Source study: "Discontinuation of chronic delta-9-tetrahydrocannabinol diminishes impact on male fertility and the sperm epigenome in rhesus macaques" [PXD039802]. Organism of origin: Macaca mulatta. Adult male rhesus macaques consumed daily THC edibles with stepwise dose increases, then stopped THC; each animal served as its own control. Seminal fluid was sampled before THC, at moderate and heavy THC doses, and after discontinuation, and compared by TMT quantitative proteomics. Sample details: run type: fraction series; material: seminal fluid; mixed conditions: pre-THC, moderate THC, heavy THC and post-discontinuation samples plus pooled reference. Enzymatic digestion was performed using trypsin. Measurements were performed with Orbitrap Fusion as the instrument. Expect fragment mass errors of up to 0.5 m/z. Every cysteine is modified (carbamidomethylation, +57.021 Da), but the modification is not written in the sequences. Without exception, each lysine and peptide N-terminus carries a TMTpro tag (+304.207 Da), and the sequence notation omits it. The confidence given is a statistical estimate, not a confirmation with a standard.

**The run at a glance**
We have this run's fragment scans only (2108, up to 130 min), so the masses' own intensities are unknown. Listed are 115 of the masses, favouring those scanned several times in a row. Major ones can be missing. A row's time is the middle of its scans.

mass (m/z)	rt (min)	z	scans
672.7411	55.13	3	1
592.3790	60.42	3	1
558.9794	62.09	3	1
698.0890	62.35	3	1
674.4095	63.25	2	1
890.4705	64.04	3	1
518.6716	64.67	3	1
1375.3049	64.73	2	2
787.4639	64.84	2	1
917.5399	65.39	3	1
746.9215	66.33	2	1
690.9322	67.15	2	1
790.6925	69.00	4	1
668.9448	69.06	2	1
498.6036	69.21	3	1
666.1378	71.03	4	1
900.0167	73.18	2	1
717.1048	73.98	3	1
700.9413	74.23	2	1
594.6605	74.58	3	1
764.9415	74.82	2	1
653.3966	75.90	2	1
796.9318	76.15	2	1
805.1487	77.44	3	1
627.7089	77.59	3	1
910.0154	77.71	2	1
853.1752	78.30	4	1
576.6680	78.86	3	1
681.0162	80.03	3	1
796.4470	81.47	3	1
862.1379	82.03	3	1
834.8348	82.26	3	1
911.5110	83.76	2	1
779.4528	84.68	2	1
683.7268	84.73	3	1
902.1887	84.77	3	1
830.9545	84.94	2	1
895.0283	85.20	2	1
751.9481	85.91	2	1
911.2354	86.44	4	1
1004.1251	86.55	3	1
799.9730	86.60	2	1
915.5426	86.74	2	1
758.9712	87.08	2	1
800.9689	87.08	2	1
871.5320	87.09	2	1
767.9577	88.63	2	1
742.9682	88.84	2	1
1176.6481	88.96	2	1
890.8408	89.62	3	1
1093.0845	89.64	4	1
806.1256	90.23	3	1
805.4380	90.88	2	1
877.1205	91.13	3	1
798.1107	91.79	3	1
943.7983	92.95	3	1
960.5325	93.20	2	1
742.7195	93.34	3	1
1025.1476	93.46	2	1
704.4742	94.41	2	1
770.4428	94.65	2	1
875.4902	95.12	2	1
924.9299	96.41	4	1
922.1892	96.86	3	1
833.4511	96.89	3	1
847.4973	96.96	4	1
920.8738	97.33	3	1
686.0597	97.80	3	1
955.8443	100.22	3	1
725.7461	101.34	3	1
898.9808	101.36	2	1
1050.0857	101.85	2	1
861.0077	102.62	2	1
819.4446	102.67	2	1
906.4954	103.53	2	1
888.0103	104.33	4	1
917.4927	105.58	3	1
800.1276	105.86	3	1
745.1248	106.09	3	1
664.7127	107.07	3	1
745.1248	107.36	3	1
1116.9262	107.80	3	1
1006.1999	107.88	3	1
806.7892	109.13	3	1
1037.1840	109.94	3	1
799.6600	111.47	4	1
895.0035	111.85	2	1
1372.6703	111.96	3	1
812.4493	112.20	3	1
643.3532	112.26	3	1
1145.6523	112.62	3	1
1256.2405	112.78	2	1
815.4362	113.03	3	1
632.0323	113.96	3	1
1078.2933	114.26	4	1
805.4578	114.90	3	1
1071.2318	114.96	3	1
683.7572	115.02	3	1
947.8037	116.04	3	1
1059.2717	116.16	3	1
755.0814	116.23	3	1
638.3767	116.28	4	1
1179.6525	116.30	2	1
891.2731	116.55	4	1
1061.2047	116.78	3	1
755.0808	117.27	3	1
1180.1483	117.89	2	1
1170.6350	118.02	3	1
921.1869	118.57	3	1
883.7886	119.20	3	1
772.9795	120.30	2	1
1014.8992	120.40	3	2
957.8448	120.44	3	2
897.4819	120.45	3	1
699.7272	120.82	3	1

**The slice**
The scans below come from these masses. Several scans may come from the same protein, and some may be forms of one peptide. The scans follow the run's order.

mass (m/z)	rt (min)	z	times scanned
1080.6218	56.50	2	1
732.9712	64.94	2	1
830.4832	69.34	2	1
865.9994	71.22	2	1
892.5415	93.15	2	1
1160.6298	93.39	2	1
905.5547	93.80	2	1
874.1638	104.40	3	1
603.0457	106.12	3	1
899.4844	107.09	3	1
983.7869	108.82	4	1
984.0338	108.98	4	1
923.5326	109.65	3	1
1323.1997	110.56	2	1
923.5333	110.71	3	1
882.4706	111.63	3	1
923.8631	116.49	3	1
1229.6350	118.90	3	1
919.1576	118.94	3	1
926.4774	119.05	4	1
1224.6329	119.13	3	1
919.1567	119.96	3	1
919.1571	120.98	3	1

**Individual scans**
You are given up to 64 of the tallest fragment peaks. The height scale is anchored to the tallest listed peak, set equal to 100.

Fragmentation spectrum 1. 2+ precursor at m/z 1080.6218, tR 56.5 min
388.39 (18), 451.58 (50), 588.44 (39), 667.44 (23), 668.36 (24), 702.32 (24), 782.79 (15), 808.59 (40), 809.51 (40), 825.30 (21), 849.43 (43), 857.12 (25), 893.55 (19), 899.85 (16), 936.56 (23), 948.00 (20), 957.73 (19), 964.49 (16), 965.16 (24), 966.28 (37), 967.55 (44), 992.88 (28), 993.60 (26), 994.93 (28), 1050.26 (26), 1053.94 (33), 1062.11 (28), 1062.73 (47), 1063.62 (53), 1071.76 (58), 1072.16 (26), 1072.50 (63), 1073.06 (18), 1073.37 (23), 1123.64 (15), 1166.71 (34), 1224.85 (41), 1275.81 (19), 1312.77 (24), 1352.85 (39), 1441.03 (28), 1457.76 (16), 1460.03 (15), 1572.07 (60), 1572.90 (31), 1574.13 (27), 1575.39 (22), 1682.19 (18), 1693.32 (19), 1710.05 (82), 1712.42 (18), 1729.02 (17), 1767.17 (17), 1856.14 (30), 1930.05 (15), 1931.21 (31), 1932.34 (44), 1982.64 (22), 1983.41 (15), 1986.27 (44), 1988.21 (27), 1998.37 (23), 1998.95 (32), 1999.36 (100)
Marked peaks: y_1 (451.58) | y_2 (588.44) | y_3 (702.32) | y_4 (849.43) | y_5 (936.56) | y_7 (1166.71) | y_8 (1352.85) | b_2 (808.59) | b_3 (994.93) | b_4 (1123.64) | b_5 (1224.85) | b_9 (1710.05) | y_9-H2O (1767.17) | b_7-H2O (1441.03) | precursor-H2O++ (1071.76)
Leading candidate: AKWETSFNHK
Match probability: 99%
Other candidates: none in contention

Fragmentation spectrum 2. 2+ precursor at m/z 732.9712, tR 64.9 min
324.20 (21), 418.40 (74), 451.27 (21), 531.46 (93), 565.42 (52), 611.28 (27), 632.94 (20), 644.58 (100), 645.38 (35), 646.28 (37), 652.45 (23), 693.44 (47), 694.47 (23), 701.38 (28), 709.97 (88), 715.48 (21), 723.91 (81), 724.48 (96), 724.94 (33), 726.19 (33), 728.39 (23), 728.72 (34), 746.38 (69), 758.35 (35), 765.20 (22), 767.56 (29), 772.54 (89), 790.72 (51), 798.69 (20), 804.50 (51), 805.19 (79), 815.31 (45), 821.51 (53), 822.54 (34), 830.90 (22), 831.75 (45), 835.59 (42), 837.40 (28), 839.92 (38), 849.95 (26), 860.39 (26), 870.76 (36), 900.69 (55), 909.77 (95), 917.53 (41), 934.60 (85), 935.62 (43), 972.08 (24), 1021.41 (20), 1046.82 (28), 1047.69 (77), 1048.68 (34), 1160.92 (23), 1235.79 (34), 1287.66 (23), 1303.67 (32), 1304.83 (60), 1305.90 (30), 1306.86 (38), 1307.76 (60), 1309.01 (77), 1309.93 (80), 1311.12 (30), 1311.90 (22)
Marked peaks: y_1 (451.27) | y_2 (565.42) | y_3 (693.44) | y_4 (821.51) | y_5 (934.60) | y_6 (1047.69) | b_1 (418.40) | b_2 (531.46) | b_3 (644.58) | b_4 (772.54) | b_5 (900.69) | precursor-H2O++ (723.91) | y_3 isotope (694.47) | y_4 isotope (822.54) | y_5 isotope (935.62) | y_6 isotope (1048.68)
Leading candidate: LLIQQNK
Match probability: 99%
Other candidates: none in contention

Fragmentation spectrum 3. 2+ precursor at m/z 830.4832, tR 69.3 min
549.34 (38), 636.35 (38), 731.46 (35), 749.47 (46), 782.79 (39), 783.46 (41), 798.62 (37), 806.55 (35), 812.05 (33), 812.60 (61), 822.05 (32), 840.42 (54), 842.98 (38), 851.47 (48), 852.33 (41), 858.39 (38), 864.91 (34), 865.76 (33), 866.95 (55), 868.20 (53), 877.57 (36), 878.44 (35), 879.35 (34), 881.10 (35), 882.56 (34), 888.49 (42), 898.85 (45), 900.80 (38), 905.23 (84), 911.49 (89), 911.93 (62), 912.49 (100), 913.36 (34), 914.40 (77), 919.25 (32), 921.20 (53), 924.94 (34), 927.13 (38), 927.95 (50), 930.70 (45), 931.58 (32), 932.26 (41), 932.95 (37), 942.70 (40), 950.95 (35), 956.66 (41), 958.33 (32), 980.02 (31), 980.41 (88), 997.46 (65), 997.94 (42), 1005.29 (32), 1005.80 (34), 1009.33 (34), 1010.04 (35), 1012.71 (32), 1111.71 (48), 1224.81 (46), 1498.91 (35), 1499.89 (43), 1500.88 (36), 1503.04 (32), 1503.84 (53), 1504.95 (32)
Marked peaks: y_5 (783.46) | y_7 (911.49) | y_9 (1111.71) | y_10 (1224.81) | b_2 (549.34) | b_3 (636.35) | b_4 (749.47) | b_5 (806.55) | b_6 (877.57) | b_4-H2O (731.46)
Leading candidate: MLSLGAGSSTK
Match probability: 80%
Other candidates: none in contention

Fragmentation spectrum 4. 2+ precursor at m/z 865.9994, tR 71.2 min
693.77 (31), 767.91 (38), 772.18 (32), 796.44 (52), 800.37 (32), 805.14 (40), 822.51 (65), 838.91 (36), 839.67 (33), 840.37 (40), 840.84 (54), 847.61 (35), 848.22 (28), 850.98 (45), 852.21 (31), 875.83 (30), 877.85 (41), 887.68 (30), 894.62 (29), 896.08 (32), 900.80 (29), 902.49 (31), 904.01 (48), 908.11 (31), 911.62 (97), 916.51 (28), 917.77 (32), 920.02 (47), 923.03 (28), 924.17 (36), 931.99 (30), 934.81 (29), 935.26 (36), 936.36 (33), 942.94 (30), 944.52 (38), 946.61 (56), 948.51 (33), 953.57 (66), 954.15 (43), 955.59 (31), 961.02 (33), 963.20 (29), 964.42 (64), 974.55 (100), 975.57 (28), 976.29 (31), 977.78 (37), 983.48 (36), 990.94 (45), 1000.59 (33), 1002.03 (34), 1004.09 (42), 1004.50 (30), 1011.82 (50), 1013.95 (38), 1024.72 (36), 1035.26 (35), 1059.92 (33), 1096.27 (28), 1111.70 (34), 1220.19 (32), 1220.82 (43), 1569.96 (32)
Marked peaks: y_7 (911.62) | y_8 (1024.72) | y_9 (1111.70) | b_7 (948.51) | y_7-NH3 (894.62)
Leading candidate: AMLSLGAGSSTK
Match probability: 55%
Other candidates: none in contention

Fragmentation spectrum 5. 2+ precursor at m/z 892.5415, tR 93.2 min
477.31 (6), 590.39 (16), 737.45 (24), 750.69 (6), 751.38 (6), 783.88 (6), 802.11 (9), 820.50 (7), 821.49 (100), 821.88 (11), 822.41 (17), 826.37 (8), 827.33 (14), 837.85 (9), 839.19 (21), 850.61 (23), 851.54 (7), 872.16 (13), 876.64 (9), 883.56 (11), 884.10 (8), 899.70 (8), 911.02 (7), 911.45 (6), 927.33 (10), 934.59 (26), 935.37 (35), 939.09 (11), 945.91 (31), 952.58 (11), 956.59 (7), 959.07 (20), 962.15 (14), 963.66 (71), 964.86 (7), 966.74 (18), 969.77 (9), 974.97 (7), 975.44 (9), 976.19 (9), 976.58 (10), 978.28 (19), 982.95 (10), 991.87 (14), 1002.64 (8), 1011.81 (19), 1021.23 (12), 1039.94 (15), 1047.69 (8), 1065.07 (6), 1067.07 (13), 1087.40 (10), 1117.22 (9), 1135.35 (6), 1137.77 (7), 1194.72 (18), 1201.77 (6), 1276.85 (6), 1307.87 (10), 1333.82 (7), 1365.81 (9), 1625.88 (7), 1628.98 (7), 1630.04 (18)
Marked peaks: y_5 (821.49) | y_6 (934.59) | y_7 (1047.69) | y_8 (1194.72) | y_9 (1307.87) | b_2 (477.31) | b_3 (590.39) | b_4 (737.45) | b_5 (850.61) | b_6 (963.66) | b_9 (1276.85) | b_10 (1333.82) | precursor-H2O++ (883.56) | b_5 isotope (851.54)
Leading candidate: TALFILPSEGK
Match probability: 99%
Other candidates: none in contention

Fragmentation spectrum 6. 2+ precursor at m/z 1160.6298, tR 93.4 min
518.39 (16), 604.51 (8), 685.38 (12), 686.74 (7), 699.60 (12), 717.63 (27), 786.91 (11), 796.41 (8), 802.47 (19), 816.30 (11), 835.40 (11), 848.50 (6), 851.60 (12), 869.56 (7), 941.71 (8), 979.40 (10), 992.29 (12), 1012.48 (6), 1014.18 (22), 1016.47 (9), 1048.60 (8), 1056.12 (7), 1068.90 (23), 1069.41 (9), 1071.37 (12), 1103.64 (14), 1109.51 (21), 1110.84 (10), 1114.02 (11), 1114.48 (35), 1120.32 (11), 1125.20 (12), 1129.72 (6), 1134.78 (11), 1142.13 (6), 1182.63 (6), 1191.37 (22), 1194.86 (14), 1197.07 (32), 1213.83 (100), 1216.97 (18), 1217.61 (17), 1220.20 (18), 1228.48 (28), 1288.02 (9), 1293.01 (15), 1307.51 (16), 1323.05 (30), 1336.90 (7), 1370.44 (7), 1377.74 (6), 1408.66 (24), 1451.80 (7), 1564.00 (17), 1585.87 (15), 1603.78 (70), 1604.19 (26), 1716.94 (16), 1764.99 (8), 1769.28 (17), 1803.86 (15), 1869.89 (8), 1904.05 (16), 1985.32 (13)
Marked peaks: y_5 (869.56) | y_8 (1217.61) | y_9 (1377.74) | y_11 (1603.78) | y_11++ (802.47) | y_12 (1716.94) | y_13 (1803.86) | b_3 (604.51) | b_4 (717.63) | b_7 (1103.64) | b_10 (1451.80) | b_14 (1869.89) | y_5-H2O (851.60) | y_11-H2O (1585.87) | b_4-H2O (699.60) | b_5-H2O (796.41) | a_9 (1336.90)
Leading candidate: IVSLPECFNSPYGTK
Match probability: 99%
Other candidates: none in contention

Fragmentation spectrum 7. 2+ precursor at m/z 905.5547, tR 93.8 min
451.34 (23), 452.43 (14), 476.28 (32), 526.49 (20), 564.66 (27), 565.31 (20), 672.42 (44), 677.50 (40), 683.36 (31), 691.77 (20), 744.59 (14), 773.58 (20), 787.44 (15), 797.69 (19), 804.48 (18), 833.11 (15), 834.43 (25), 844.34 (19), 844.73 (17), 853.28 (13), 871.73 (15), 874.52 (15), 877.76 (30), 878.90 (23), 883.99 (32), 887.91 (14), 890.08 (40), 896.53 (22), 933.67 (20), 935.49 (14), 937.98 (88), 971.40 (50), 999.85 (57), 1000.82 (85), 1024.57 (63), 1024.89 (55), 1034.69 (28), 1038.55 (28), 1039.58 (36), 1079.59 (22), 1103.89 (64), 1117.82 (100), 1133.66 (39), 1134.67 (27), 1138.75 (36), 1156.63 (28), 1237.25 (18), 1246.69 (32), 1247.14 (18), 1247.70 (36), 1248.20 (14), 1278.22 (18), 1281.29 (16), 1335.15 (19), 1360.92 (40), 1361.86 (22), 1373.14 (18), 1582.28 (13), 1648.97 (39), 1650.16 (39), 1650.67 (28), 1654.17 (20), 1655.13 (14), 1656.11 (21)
Marked peaks: no assignments
Leading candidate: no peptide assigned

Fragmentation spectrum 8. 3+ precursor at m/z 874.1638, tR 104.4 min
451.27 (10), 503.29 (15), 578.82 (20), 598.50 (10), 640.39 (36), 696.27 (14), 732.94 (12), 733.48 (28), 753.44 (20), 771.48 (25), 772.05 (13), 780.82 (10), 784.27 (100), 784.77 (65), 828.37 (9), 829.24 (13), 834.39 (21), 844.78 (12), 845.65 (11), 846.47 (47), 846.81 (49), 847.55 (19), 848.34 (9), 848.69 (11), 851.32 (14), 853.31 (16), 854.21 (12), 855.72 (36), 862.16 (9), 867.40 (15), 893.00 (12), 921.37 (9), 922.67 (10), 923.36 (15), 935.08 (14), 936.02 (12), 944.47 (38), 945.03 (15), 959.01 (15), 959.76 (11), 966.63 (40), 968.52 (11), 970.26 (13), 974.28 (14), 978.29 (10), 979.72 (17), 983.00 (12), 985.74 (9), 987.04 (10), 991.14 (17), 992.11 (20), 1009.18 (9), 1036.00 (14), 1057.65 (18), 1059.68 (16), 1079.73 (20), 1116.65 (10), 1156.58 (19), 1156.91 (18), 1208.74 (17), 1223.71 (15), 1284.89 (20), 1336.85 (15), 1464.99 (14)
Marked peaks: y_4 (503.29) | y_5 (640.39) | y_6 (753.44) | y_7 (867.40) | y_8 (966.63) | y_9 (1079.73) | y_10 (1208.74) | y_11 (1336.85) | y_12 (1464.99) | y_12++ (732.94) | y_16++ (944.47) | b_4 (733.48) | b_5 (846.81) | b_7 (1057.65) | b_8 (1156.58) | b_9 (1284.89) | b_11++ (771.48) | b_15++ (991.14) | b_16++ (1059.68) | b_17++ (1116.65) | b_19++ (1223.71)
Leading candidate: LVTDLPNVQQEIVNIHNTLR
Match probability: 99%
Other candidates: none in contention

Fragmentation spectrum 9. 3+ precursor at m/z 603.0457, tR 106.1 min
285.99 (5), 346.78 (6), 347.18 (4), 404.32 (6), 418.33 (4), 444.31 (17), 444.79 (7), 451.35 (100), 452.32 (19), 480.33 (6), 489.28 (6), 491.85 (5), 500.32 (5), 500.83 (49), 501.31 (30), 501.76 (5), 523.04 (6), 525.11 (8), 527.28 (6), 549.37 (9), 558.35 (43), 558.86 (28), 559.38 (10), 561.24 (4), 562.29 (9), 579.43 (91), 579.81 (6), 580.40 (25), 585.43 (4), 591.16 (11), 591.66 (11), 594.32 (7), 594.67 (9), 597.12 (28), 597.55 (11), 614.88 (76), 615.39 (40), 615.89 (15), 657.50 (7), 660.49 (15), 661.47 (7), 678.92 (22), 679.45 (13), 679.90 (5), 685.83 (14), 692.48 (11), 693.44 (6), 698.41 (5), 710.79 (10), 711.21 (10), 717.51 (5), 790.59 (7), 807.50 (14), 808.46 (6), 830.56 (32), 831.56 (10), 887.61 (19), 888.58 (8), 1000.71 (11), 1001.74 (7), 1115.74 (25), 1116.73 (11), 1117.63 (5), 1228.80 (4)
Marked peaks: y_1 (451.35) | y_2 (579.43) | y_3 (692.48) | y_3++ (346.78) | y_4 (807.50) | y_4++ (404.32) | y_6++ (489.28) | b_1 (418.33) | b_3 (660.49) | b_4 (717.51) | b_5 (830.56) | b_6 (887.61) | b_6++ (444.31) | b_7 (1000.71) | b_7++ (500.83) | b_8 (1115.74) | b_8++ (558.35) | b_9 (1228.80) | b_9++ (614.88) | b_10++ (678.92) | y_4-NH3 (790.59) | y_6-H2O++ (480.33) | b_7-H2O++ (491.85) | b_8-H2O++ (549.37) | precursor-H2O+++ (597.12) | y_1 isotope (452.32) | b_3 isotope (661.47) | y_3 isotope (693.44) | y_4 isotope (808.46) | b_5 isotope (831.56) | b_6 isotope (888.58) | b_7 isotope (1001.74) | b_8 isotope (1116.73)
Leading candidate: ILEGLGLDLQK
Match probability: 99%
Other candidates: none in contention

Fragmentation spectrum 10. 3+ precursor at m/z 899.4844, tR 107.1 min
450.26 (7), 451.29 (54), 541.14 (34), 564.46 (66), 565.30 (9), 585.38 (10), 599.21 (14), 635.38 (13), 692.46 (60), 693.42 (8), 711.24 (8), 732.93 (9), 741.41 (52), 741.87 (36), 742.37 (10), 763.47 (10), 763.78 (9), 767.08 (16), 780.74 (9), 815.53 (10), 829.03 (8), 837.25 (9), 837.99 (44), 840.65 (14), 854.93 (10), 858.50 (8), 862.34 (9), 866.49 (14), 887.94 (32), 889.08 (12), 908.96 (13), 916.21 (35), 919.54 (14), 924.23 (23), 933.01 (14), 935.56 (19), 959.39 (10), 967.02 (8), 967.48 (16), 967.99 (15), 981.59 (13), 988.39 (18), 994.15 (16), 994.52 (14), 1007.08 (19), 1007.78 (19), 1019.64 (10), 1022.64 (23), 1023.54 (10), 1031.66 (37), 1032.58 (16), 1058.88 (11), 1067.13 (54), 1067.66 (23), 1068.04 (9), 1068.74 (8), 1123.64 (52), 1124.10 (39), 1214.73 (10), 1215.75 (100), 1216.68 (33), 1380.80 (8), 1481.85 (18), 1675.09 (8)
Marked peaks: y_1 (451.29) | y_2 (564.46) | y_3 (635.38) | y_4 (692.46) | y_5 (763.47) | y_8 (1022.64) | y_9++ (585.38) | y_12 (1481.85) | y_12++ (741.41) | y_14++ (858.50) | y_15++ (916.21) | b_6 (981.59) | b_8 (1215.75) | b_12++ (837.99) | b_14++ (924.23) | b_15++ (967.48) | b_17++ (1031.66) | b_18++ (1067.13) | b_19++ (1123.64) | b_12-H2O++ (829.03) | b_16-H2O++ (994.15) | b_5 or b_13++ (866.49) | y_2 isotope (565.30) | y_8 isotope (1023.54) | b_8 isotope (1216.68)
Leading candidate: TLYLADSFPTNFGDSAGALK
Match probability: 99%
Other candidates: none in contention

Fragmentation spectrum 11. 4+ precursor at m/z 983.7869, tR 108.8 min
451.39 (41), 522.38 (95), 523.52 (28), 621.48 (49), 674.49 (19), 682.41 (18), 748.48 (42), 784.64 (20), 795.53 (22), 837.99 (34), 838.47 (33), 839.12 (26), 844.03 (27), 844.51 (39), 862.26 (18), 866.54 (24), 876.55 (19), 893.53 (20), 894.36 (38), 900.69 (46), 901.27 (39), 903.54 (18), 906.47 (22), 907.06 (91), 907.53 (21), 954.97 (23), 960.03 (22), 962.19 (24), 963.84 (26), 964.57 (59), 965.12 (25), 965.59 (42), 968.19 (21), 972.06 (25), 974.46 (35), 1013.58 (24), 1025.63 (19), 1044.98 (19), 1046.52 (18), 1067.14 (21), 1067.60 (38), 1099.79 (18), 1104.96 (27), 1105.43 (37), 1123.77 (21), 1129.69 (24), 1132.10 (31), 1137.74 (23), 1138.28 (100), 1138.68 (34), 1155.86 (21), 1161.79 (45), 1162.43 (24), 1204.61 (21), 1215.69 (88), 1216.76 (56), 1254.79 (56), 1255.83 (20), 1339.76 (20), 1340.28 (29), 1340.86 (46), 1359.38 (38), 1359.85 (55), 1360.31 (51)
Relative to scan 10, this peptide measures about 1235.69 Da heavier. The peaks in common include that scan's b_8, b_18++, b_19++ and y_1. Shifted by that mass, divided by the ion's charge: that scan's y_12++ to 1359.38 (y_20++ here).
Marked peaks: y_1 (451.39) | y_2 (522.38) | y_3 (621.48) | y_4 (784.64) | y_6 (1013.58) | y_8 (1254.79) | y_9++ (844.03) | y_16++ (1129.69) | y_20++ (1359.38) | y_26+++ (1138.68) | b_3 (682.41) | b_4 (795.53) | b_5 (866.54) | b_8 (1215.69) | b_18++ (1067.14) | b_19++ (1123.77) | b_20++ (1339.76) | y_2 isotope (523.52) | b_8 isotope (1216.76) | y_8 isotope (1255.83)
Leading candidate: TLYLADSFPTNFGDSAGALKQINDYVAK
Match probability: 99%
Other candidates: none in contention

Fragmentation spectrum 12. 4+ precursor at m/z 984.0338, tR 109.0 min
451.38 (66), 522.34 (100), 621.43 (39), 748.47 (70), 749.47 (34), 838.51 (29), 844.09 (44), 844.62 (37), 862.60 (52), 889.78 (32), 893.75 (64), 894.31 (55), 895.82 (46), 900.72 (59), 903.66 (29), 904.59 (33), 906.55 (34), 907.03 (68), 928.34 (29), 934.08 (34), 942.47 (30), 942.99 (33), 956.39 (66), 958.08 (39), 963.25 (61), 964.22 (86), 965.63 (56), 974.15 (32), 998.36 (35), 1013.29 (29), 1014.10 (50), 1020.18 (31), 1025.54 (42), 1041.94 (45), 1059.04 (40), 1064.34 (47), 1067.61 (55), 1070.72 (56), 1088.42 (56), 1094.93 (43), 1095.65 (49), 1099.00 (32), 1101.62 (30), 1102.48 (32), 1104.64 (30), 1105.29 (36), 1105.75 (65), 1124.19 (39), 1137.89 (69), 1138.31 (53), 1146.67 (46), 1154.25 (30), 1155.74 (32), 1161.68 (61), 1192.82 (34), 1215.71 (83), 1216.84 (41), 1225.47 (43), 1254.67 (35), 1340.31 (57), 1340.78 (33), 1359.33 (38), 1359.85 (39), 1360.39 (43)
Compared with scan 11, this peptide measures about 0.99 Da heavier. The peaks in common include scan 11's b_18++, b_19++, y_1, y_2, y_3, y_6, y_8 and y_20++.
Marked peaks: y_1 (451.38) | y_2 (522.34) | y_3 (621.43) | y_6 (1013.29) | y_8 (1254.67) | y_15++ (1101.62) | y_20++ (1359.85) | b_8 (1215.71) | b_18++ (1067.61) | b_19++ (1124.19) | b_20++ (1340.31) | a_5 or b_12++ (838.51) | b_8 isotope (1216.84)
Leading candidate: TLYLADSFPTN[+0.9840]FGDSAGALKQINDYVAK
Match probability: 70%
Other candidates: none in contention

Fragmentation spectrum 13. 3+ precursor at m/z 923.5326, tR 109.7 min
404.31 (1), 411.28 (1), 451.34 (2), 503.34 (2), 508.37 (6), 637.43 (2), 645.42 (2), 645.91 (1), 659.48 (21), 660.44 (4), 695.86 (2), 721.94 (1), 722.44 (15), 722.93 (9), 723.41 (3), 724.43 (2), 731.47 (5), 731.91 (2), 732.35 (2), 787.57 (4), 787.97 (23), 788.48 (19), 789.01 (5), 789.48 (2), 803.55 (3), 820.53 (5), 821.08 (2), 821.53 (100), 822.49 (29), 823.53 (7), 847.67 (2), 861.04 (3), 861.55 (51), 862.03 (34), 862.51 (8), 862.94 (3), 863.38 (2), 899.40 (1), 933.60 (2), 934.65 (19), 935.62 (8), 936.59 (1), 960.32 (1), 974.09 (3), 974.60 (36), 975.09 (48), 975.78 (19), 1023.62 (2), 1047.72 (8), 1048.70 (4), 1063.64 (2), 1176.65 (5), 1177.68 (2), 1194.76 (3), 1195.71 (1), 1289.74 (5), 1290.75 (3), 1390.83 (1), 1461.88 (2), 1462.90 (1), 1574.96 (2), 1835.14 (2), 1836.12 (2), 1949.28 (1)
Compared with scan 5, this peptide measures about 984.51 Da heavier. Shared peaks include that scan's y_5, y_6 and y_8. Moved by the same mass: that scan's b_2 to 1461.88 (b_12 here), b_3 to 1574.96 (b_13 here), b_5 to 1835.14 (b_15 here).
Marked peaks: y_1 (451.34) | y_2 (508.37) | y_3 (637.43) | y_5 (821.53) | y_6 (934.65) | y_8 (1194.76) | b_1 (404.31) | b_4 (659.48) | b_10 (1289.74) | b_10++ (645.42) | b_11 (1390.83) | b_11++ (695.86) | b_12 (1461.88) | b_13 (1574.96) | b_13++ (787.97) | b_15 (1835.14) | b_16++ (974.60) | y_5-H2O (803.55) | y_8-H2O (1176.65) | b_12-H2O++ (722.44) | y_14++ or b_14++ (861.55) | b_4 isotope (660.44) | y_5 isotope (822.49) | y_6 isotope (935.62) | y_8-H2O isotope (1177.68) | y_8 isotope (1195.71) | b_10 isotope (1290.75) | b_12 isotope (1462.90) | b_15 isotope (1836.12)
Leading candidate: VVGVPYQGNATALFILPSEGK
Match probability: 98%
Other candidates: none in contention

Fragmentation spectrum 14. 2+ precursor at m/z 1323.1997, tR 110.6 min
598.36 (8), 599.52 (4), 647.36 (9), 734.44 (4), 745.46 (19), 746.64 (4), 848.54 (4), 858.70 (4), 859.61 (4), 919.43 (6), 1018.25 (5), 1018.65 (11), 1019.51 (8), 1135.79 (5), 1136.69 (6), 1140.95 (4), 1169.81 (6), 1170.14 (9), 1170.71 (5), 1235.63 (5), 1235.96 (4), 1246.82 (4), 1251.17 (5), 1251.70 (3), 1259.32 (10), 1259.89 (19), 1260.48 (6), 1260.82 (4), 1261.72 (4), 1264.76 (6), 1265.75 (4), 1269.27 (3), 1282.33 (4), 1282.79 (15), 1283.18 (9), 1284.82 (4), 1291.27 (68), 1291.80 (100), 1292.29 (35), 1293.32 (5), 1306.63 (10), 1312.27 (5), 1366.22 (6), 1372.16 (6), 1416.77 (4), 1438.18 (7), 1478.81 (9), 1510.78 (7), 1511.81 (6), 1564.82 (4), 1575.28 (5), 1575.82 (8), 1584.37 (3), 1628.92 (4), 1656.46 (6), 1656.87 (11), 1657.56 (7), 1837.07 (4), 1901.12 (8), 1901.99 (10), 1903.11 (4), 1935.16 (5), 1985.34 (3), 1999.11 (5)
Marked peaks: y_2 (598.36) | y_3 (745.46) | y_4 (858.70) | y_6 (1135.79) | y_14 (1999.11) | b_3 (647.36) | b_4 (734.44) | b_5 (848.54) | b_6 (919.43) | b_7 (1018.65) | b_9 (1264.76) | b_11 (1510.78) | y_2 isotope (599.52) | y_3 isotope (746.64) | b_7 isotope (1019.51) | b_9 isotope (1265.75) | b_11 isotope (1511.81)
Leading candidate: NLDSNAVM[+15.9949]VM[+15.9949]VNYIFFK
Match probability: 90%
Other candidates: none in contention

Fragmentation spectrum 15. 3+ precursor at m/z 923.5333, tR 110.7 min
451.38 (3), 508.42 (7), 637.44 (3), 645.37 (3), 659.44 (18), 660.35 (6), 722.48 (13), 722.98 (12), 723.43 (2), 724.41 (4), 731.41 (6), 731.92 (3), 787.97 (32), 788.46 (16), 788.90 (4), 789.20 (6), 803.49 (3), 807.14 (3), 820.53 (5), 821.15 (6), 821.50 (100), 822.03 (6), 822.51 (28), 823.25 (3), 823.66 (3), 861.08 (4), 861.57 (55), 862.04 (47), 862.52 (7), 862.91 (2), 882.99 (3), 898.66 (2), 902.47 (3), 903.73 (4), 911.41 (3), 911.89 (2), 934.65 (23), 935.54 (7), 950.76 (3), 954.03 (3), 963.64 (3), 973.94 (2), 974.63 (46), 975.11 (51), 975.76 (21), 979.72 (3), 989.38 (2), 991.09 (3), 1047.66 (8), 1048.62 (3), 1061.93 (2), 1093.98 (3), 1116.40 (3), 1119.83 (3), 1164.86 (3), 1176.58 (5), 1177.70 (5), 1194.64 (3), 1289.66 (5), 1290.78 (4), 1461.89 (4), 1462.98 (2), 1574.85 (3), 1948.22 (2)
The same precursor as scan 13. The peaks in common include that scan's b_13++, b_16++, y_1, y_2, y_3, y_5, y_6 and y_8.
Marked peaks: y_1 (451.38) | y_2 (508.42) | y_3 (637.44) | y_4 (724.41) | y_5 (821.50) | y_6 (934.65) | y_8 (1194.64) | b_4 (659.44) | b_10 (1289.66) | b_13 (1574.85) | b_13++ (787.97) | b_16 (1948.22) | b_16++ (974.63) | y_5-H2O (803.49) | b_12-H2O++ (722.48) | y_14++ or b_14++ (861.57) | y_7 or b_7 (1047.66) | b_4 isotope (660.35) | y_6 isotope (935.54)
Leading candidate: VVGVPYQGNATALFILPSEGK
Match probability: 98%
Other candidates: none in contention

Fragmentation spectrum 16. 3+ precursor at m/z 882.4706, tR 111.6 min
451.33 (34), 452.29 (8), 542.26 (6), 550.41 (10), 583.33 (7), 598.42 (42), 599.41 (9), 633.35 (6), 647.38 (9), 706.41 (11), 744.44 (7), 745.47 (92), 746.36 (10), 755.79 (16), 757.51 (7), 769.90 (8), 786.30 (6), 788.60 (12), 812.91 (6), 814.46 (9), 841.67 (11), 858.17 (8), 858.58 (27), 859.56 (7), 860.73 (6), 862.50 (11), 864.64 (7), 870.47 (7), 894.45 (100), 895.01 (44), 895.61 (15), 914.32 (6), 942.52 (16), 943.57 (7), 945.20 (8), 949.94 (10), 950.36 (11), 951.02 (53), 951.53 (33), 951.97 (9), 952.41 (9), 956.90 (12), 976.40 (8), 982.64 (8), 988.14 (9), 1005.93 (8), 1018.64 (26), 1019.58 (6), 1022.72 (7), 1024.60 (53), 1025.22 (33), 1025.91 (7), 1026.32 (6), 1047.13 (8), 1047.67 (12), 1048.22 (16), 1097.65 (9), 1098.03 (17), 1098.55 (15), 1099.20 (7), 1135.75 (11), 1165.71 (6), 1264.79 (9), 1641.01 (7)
Same neutral mass as scan 14, in a different charge state. Shared peaks include scan 14's b_3, b_7, b_9, y_2, y_3, y_4 and y_6.
Marked peaks: y_1 (451.33) | y_2 (598.42) | y_3 (745.47) | y_4 (858.58) | y_6 (1135.75) | y_10++ (814.46) | y_13++ (956.90) | b_3 (647.38) | b_7 (1018.64) | b_8 (1165.71) | b_8++ (583.33) | b_9 (1264.79) | b_11++ (755.79) | b_12++ (812.91) | b_13++ (894.45) | b_14++ (951.02) | b_15++ (1024.60) | b_16++ (1098.03) | b_10++ or a_4 (706.41) | y_1 isotope (452.29) | y_2 isotope (599.41) | y_3 isotope (746.36) | y_4 isotope (859.56) | b_7 isotope (1019.58)
Leading candidate: NLDSNAVM[+15.9949]VM[+15.9949]VNYIFFK
Match probability: 99%
Other candidates: none in contention

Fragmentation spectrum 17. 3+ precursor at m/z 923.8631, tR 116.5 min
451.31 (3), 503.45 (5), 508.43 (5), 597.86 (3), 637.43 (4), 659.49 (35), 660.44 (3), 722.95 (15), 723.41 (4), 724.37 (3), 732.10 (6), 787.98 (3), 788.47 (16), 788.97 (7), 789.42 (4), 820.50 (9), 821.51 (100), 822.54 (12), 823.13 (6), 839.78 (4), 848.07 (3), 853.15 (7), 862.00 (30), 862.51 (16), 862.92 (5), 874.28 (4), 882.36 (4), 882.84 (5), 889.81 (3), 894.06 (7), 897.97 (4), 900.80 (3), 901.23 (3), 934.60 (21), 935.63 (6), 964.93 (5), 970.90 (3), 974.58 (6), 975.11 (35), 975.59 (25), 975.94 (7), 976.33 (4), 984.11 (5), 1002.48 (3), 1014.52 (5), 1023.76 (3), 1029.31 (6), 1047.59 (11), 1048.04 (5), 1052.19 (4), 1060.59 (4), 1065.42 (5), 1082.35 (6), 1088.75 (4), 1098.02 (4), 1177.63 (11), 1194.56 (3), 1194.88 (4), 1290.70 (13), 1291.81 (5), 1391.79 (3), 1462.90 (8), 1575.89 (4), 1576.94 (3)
Compared with scan 15, the neutral mass is about 0.99 Da heavier. The peaks in common include scan 15's b_4, b_16++, y_1, y_2, y_3, y_5, y_6 and y_8.
Marked peaks: y_1 (451.31) | y_2 (508.43) | y_3 (637.43) | y_5 (821.51) | y_6 (934.60) | y_7 (1047.59) | y_8 (1194.88) | y_8++ (597.86) | b_2 (503.45) | b_4 (659.49) | b_10 (1290.70) | b_11 (1391.79) | b_13 (1575.89) | b_13++ (788.47) | b_16++ (975.11) | b_17++ (1023.76) | y_8-NH3 (1177.63) | b_12-H2O++ (722.95) | b_12 or y_11-NH3 (1462.90) | b_4 isotope (660.44) | y_5 isotope (822.54) | y_6 isotope (935.63) | b_10 isotope (1291.81) | b_13 isotope (1576.94)
Leading candidate: VVGVPYQ[+0.9840]GNATALFILPSEGK
Match probability: 65%
Other candidates: VVGVPYQGN[+0.9840]ATALFILPSEGK [25%]

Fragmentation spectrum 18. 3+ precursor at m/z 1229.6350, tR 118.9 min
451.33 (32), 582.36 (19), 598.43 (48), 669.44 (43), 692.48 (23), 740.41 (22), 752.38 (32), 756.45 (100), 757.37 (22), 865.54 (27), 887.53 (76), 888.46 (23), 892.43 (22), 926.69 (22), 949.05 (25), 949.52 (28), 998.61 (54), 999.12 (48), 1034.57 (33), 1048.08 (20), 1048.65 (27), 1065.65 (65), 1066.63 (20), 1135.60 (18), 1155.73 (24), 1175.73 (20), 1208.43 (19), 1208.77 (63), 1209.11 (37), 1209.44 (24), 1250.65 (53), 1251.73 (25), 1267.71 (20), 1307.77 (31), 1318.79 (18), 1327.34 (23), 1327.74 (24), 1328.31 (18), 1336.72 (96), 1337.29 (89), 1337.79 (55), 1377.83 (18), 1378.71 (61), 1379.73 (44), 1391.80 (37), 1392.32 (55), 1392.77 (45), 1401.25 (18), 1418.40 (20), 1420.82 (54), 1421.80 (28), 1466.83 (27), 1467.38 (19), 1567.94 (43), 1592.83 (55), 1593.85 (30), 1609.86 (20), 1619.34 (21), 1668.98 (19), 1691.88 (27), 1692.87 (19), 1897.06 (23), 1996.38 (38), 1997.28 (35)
Marked peaks: y_1 (451.33) | y_2 (598.43) | y_3 (669.44) | y_4 (756.45) | y_5 (887.53) | y_6 (1034.57) | y_7 (1135.60) | y_8 (1250.65) | y_9 (1378.71) | y_11 (1592.83) | y_12 (1691.88) | b_4 (752.38) | b_5 (865.54) | b_7 (1065.65) | b_10 (1307.77) | b_11 (1420.82) | b_12 (1567.94) | b_13 (1668.98) | b_14++ (892.43) | b_15 (1897.06) | b_15++ (949.05) | b_16++ (998.61) | b_17++ (1048.08) | b_22++ (1327.34) | b_21-H2O++ (1267.71) | b_23-H2O++ (1391.80) | b_27-H2O++ (1609.86) | y_4 isotope (757.37) | y_5 isotope (888.46) | b_7 isotope (1066.63) | y_8 isotope (1251.73) | y_9 isotope (1379.73) | b_11 isotope (1421.80) | y_11 isotope (1593.85) | y_12 isotope (1692.87)
Leading candidate: DGFQLSLGNALFTDLVVDVQDTFMSAM[+15.9949]K
Match probability: 95%
Other candidates: none in contention

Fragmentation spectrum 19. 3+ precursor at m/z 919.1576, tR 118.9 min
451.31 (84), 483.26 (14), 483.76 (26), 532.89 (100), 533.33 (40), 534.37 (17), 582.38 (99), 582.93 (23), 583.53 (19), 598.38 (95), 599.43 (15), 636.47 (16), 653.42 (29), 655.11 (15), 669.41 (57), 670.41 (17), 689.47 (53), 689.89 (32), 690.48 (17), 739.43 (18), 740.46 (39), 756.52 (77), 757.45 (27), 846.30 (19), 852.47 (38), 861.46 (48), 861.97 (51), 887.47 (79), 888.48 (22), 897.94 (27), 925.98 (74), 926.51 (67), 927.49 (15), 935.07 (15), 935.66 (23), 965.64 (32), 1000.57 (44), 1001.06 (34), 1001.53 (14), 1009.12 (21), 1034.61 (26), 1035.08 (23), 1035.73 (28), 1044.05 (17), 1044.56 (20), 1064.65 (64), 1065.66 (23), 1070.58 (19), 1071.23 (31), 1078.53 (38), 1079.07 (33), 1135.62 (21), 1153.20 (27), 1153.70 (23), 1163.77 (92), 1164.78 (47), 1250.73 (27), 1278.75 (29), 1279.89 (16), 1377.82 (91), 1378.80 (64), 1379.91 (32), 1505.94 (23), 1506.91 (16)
Against scan 18, this peptide measures about 931.43 Da lighter. Shared peaks include that scan's y_1, y_2, y_3, y_4, y_5, y_6 and y_7. Shifted by that mass, divided by the ion's charge: that scan's b_12 to 636.47 (b_3 here), b_15 to 965.64 (b_6 here), b_15++ to 483.26 (b_6++ here), b_22++ to 861.46 (b_13++ here).
Marked peaks: y_1 (451.31) | y_2 (598.38) | y_3 (669.41) | y_4 (756.52) | y_5 (887.47) | y_6 (1034.61) | y_7 (1135.62) | y_12++ (846.30) | b_3 (636.47) | b_5 (852.47) | b_6 (965.64) | b_6++ (483.26) | b_7 (1064.65) | b_8 (1163.77) | b_9 (1278.75) | b_10 (1377.82) | b_10++ (689.47) | b_11 (1505.94) | b_13++ (861.46) | b_14++ (935.07) | b_15++ (1000.57) | b_16++ (1044.05) | b_18++ (1153.20) | b_14-H2O++ (925.98) | b_16-H2O++ (1035.08) | b_17-H2O++ (1070.58) | y_10++ or y_4-NH3 (739.43) | y_8 or a_9 (1250.73) | y_2 isotope (599.43) | y_3 isotope (670.41) | y_4 isotope (757.45) | y_5 isotope (888.48) | b_7 isotope (1065.66) | b_8 isotope (1164.78) | b_9 isotope (1279.89) | b_10 isotope (1378.80) | b_11 isotope (1506.91)
Leading candidate: ALFTDLVVDVQDTFMSAM[+15.9949]K
Match probability: 99%
Other candidates: none in contention

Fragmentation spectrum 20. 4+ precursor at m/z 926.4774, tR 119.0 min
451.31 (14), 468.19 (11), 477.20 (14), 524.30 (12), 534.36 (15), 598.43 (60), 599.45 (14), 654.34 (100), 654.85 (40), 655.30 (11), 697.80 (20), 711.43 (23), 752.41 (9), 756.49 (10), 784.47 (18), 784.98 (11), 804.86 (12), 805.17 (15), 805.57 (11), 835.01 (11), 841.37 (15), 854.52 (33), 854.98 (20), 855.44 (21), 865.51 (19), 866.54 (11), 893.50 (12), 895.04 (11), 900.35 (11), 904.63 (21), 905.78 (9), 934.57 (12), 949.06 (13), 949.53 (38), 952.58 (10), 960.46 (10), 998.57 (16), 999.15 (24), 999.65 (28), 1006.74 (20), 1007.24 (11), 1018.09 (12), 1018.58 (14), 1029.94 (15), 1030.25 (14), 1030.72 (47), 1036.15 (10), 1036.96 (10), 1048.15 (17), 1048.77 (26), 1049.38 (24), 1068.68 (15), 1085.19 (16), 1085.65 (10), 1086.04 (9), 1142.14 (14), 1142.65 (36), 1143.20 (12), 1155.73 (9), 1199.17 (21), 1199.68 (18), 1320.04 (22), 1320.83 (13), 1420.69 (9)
Relative to scan 18, this peptide measures about 16.00 Da heavier. The peaks in common include that scan's b_5, b_11, b_15++, b_16++, b_17++, y_1, y_2 and y_4.
Marked peaks: y_1 (451.31) | y_2 (598.43) | y_4 (756.49) | y_12++ (854.52) | y_14++ (960.46) | y_15++ (1018.09) | y_16++ (1068.68) | y_17++ (1142.14) | y_21++ (1320.04) | b_2 (477.20) | b_4 (752.41) | b_5 (865.51) | b_6 (952.58) | b_10++ (654.34) | b_11 (1420.69) | b_15++ (949.06) | b_16++ (998.57) | b_17++ (1048.15) | b_6-H2O (934.57) | y_2 isotope (599.45) | b_5 isotope (866.54)
Leading candidate: DGFQLSLGNALFTDLVVDVQDTFM[+15.9949]SAM[+15.9949]K
Match probability: 99%
Other candidates: none in contention

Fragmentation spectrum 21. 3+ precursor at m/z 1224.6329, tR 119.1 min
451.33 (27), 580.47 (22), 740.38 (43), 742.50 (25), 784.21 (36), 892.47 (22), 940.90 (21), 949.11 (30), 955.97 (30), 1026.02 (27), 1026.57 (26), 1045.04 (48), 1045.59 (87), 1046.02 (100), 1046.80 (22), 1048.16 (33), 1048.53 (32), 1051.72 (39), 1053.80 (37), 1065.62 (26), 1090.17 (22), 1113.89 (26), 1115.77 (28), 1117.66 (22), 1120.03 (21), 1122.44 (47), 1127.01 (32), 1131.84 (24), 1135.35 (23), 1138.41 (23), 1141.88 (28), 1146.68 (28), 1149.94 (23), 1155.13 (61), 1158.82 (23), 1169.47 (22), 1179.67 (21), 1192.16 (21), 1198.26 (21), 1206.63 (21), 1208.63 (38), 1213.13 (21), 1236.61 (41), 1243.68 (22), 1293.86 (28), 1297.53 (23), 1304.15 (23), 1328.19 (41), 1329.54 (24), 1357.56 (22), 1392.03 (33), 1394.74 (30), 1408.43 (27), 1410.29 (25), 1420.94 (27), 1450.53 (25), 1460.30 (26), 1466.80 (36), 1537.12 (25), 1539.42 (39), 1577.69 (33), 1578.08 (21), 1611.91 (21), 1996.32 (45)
Against scan 18, this peptide measures about 15.01 Da lighter. Shared peaks include that scan's b_7, b_14++, b_15++, b_17++ and y_1. Shifted by that mass: scan 18's y_11 to 1577.69.
Marked peaks: y_1 (451.33) | y_4 (740.38) | y_11 (1577.69) | y_17++ (1127.01) | y_21++ (1304.15) | b_7 (1065.62) | b_8 (1122.44) | b_9 (1236.61) | b_14++ (892.47) | b_15++ (949.11) | b_17++ (1048.16) | b_19++ (1155.13) | b_24++ (1466.80) | y_17-H2O++ (1117.66) | a_9 (1208.63)
Leading candidate: DGFQLSLGNALFTDLVVDVQ[+0.9840]DTFMSAMK
Match probability: 80%
Other candidates: none in contention

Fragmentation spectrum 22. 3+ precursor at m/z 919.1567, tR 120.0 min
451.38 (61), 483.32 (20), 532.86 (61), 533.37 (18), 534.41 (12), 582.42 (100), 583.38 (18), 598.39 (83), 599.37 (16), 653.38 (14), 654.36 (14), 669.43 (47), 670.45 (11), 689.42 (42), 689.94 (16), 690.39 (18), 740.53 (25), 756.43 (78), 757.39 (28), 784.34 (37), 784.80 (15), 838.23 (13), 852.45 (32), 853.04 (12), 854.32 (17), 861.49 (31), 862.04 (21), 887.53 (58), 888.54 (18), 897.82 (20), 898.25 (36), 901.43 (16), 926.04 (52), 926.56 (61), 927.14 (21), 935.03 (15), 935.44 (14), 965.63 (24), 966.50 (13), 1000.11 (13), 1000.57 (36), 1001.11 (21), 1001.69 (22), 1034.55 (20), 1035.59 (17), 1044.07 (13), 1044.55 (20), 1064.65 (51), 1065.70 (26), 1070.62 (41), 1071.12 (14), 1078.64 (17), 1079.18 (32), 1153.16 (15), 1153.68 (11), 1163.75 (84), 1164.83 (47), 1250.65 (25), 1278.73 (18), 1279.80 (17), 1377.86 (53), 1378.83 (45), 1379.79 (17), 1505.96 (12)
Same precursor as scan 19. The peaks in common include scan 19's b_16++, b_18++, y_1, y_2, y_3, y_4, y_5 and y_6.
Marked peaks: y_1 (451.38) | y_2 (598.39) | y_3 (669.43) | y_4 (756.43) | y_5 (887.53) | y_6 (1034.55) | y_8 (1250.65) | b_6 (965.63) | b_7 (1064.65) | b_8 (1163.75) | b_9 (1278.73) | b_10 (1377.86) | b_10++ (689.42) | b_11 (1505.96) | b_13++ (861.49) | b_14++ (935.03) | b_15++ (1000.57) | b_16++ (1044.07) | b_18++ (1153.16) | b_14-H2O++ (926.04) | b_17-H2O++ (1070.62) | b_5 or b_13-H2O++ (852.45) | y_2 isotope (599.37) | y_3 isotope (670.45) | y_4 isotope (757.39) | y_5 isotope (888.54) | b_6 isotope (966.50) | y_6 isotope (1035.59) | b_7 isotope (1065.70) | b_8 isotope (1164.83) | b_9 isotope (1279.80) | b_10 isotope (1378.83)
Leading candidate: ALFTDLVVDVQDTFMSAM[+15.9949]K
Match probability: 99%
Other candidates: none in contention

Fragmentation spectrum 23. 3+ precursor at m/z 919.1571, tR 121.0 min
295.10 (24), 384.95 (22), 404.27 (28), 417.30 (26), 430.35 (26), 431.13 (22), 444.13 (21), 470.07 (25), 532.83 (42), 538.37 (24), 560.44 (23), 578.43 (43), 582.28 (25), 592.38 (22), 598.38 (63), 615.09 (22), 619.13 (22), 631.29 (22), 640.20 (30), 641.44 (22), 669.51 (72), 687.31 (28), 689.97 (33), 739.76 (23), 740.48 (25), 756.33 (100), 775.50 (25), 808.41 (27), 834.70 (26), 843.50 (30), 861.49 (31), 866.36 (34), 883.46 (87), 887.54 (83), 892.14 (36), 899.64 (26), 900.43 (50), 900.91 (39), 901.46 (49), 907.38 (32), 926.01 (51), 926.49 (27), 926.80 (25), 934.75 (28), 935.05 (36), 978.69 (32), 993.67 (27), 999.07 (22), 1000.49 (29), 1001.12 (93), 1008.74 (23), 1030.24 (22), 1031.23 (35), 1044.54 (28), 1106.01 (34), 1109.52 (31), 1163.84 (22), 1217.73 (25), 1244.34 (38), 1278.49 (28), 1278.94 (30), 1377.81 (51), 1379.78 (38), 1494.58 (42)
The same precursor as scan 22. Shared peaks include scan 22's b_10, b_13++, b_14++, b_15++, y_2, y_3, y_4 and y_5.
Marked peaks: y_2 (598.38) | y_3 (669.51) | y_4 (756.33) | y_5 (887.54) | y_10++ (739.76) | b_8 (1163.84) | b_9 (1278.94) | b_9++ (640.20) | b_10 (1377.81) | b_13++ (861.49) | b_14++ (935.05) | b_15++ (1000.49) | b_14-H2O++ (926.01)
Leading candidate: ALFTDLVVDVQDTFMSAM[+15.9949]K
Match probability: 75%
Other candidates: none in contention

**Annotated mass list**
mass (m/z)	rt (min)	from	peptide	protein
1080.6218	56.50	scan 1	AKWETSFNHK	SERPINA5
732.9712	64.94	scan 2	LLIQQNK	Procollagen-lysine,2-oxoglutarate 5-dioxygenase 1 (G7MGW2)
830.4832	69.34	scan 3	MLSLGAGSSTK (uncertain)	SERPINA5, if the peptide is right
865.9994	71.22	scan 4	AMLSLGAGSSTK (uncertain)	SERPINA5, if the peptide is right
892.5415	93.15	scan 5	TALFILPSEGK	SERPINA5
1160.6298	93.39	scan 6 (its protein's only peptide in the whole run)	IVSLPECFNSPYGTK	NIT2 (rests on one peptide)
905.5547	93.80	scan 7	unknown	-
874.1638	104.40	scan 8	LVTDLPNVQQEIVNIHNTLR	CRISP1
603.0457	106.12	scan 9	ILEGLGLDLQK	SERPINA5
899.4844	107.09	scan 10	TLYLADSFPTNFGDSAGALK	SERPINA5
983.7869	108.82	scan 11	TLYLADSFPTNFGDSAGALKQINDYVAK	SERPINA5
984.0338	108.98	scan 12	TLYLADSFPTN[+0.9840]FGDSAGALKQINDYVAK (uncertain)	SERPINA5, if the peptide is right
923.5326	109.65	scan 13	VVGVPYQGNATALFILPSEGK	SERPINA5
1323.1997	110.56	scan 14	NLDSNAVM[+15.9949]VM[+15.9949]VNYIFFK	SERPINA5
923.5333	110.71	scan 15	VVGVPYQGNATALFILPSEGK	SERPINA5
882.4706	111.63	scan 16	NLDSNAVM[+15.9949]VM[+15.9949]VNYIFFK	SERPINA5
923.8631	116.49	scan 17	VVGVPYQ[+0.9840]GNATALFILPSEGK (site uncertain)	SERPINA5
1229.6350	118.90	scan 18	DGFQLSLGNALFTDLVVDVQDTFMSAM[+15.9949]K	SERPINA5
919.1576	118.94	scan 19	ALFTDLVVDVQDTFMSAM[+15.9949]K	SERPINA5
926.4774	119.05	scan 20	DGFQLSLGNALFTDLVVDVQDTFM[+15.9949]SAM[+15.9949]K	SERPINA5
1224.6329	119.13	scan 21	DGFQLSLGNALFTDLVVDVQ[+0.9840]DTFMSAMK (uncertain)	SERPINA5, if the peptide is right
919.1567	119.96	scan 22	ALFTDLVVDVQDTFMSAM[+15.9949]K	SERPINA5
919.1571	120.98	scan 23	ALFTDLVVDVQDTFMSAM[+15.9949]K (uncertain)	SERPINA5, if the peptide is right

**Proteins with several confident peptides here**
- Scans 1, 5, 9, 10, 11, 13, 14, 15, 16, 17, 18, 19, 20 and 22: 9 peptides of Serpin family A member 5 (SERPINA5, A0A5F8AF89). These scans cover residues 194-204, 226-281, 293-319 and 357-377 of its 1039 residues. Scans 3, 4, 12, 21 and 23 may belong here too.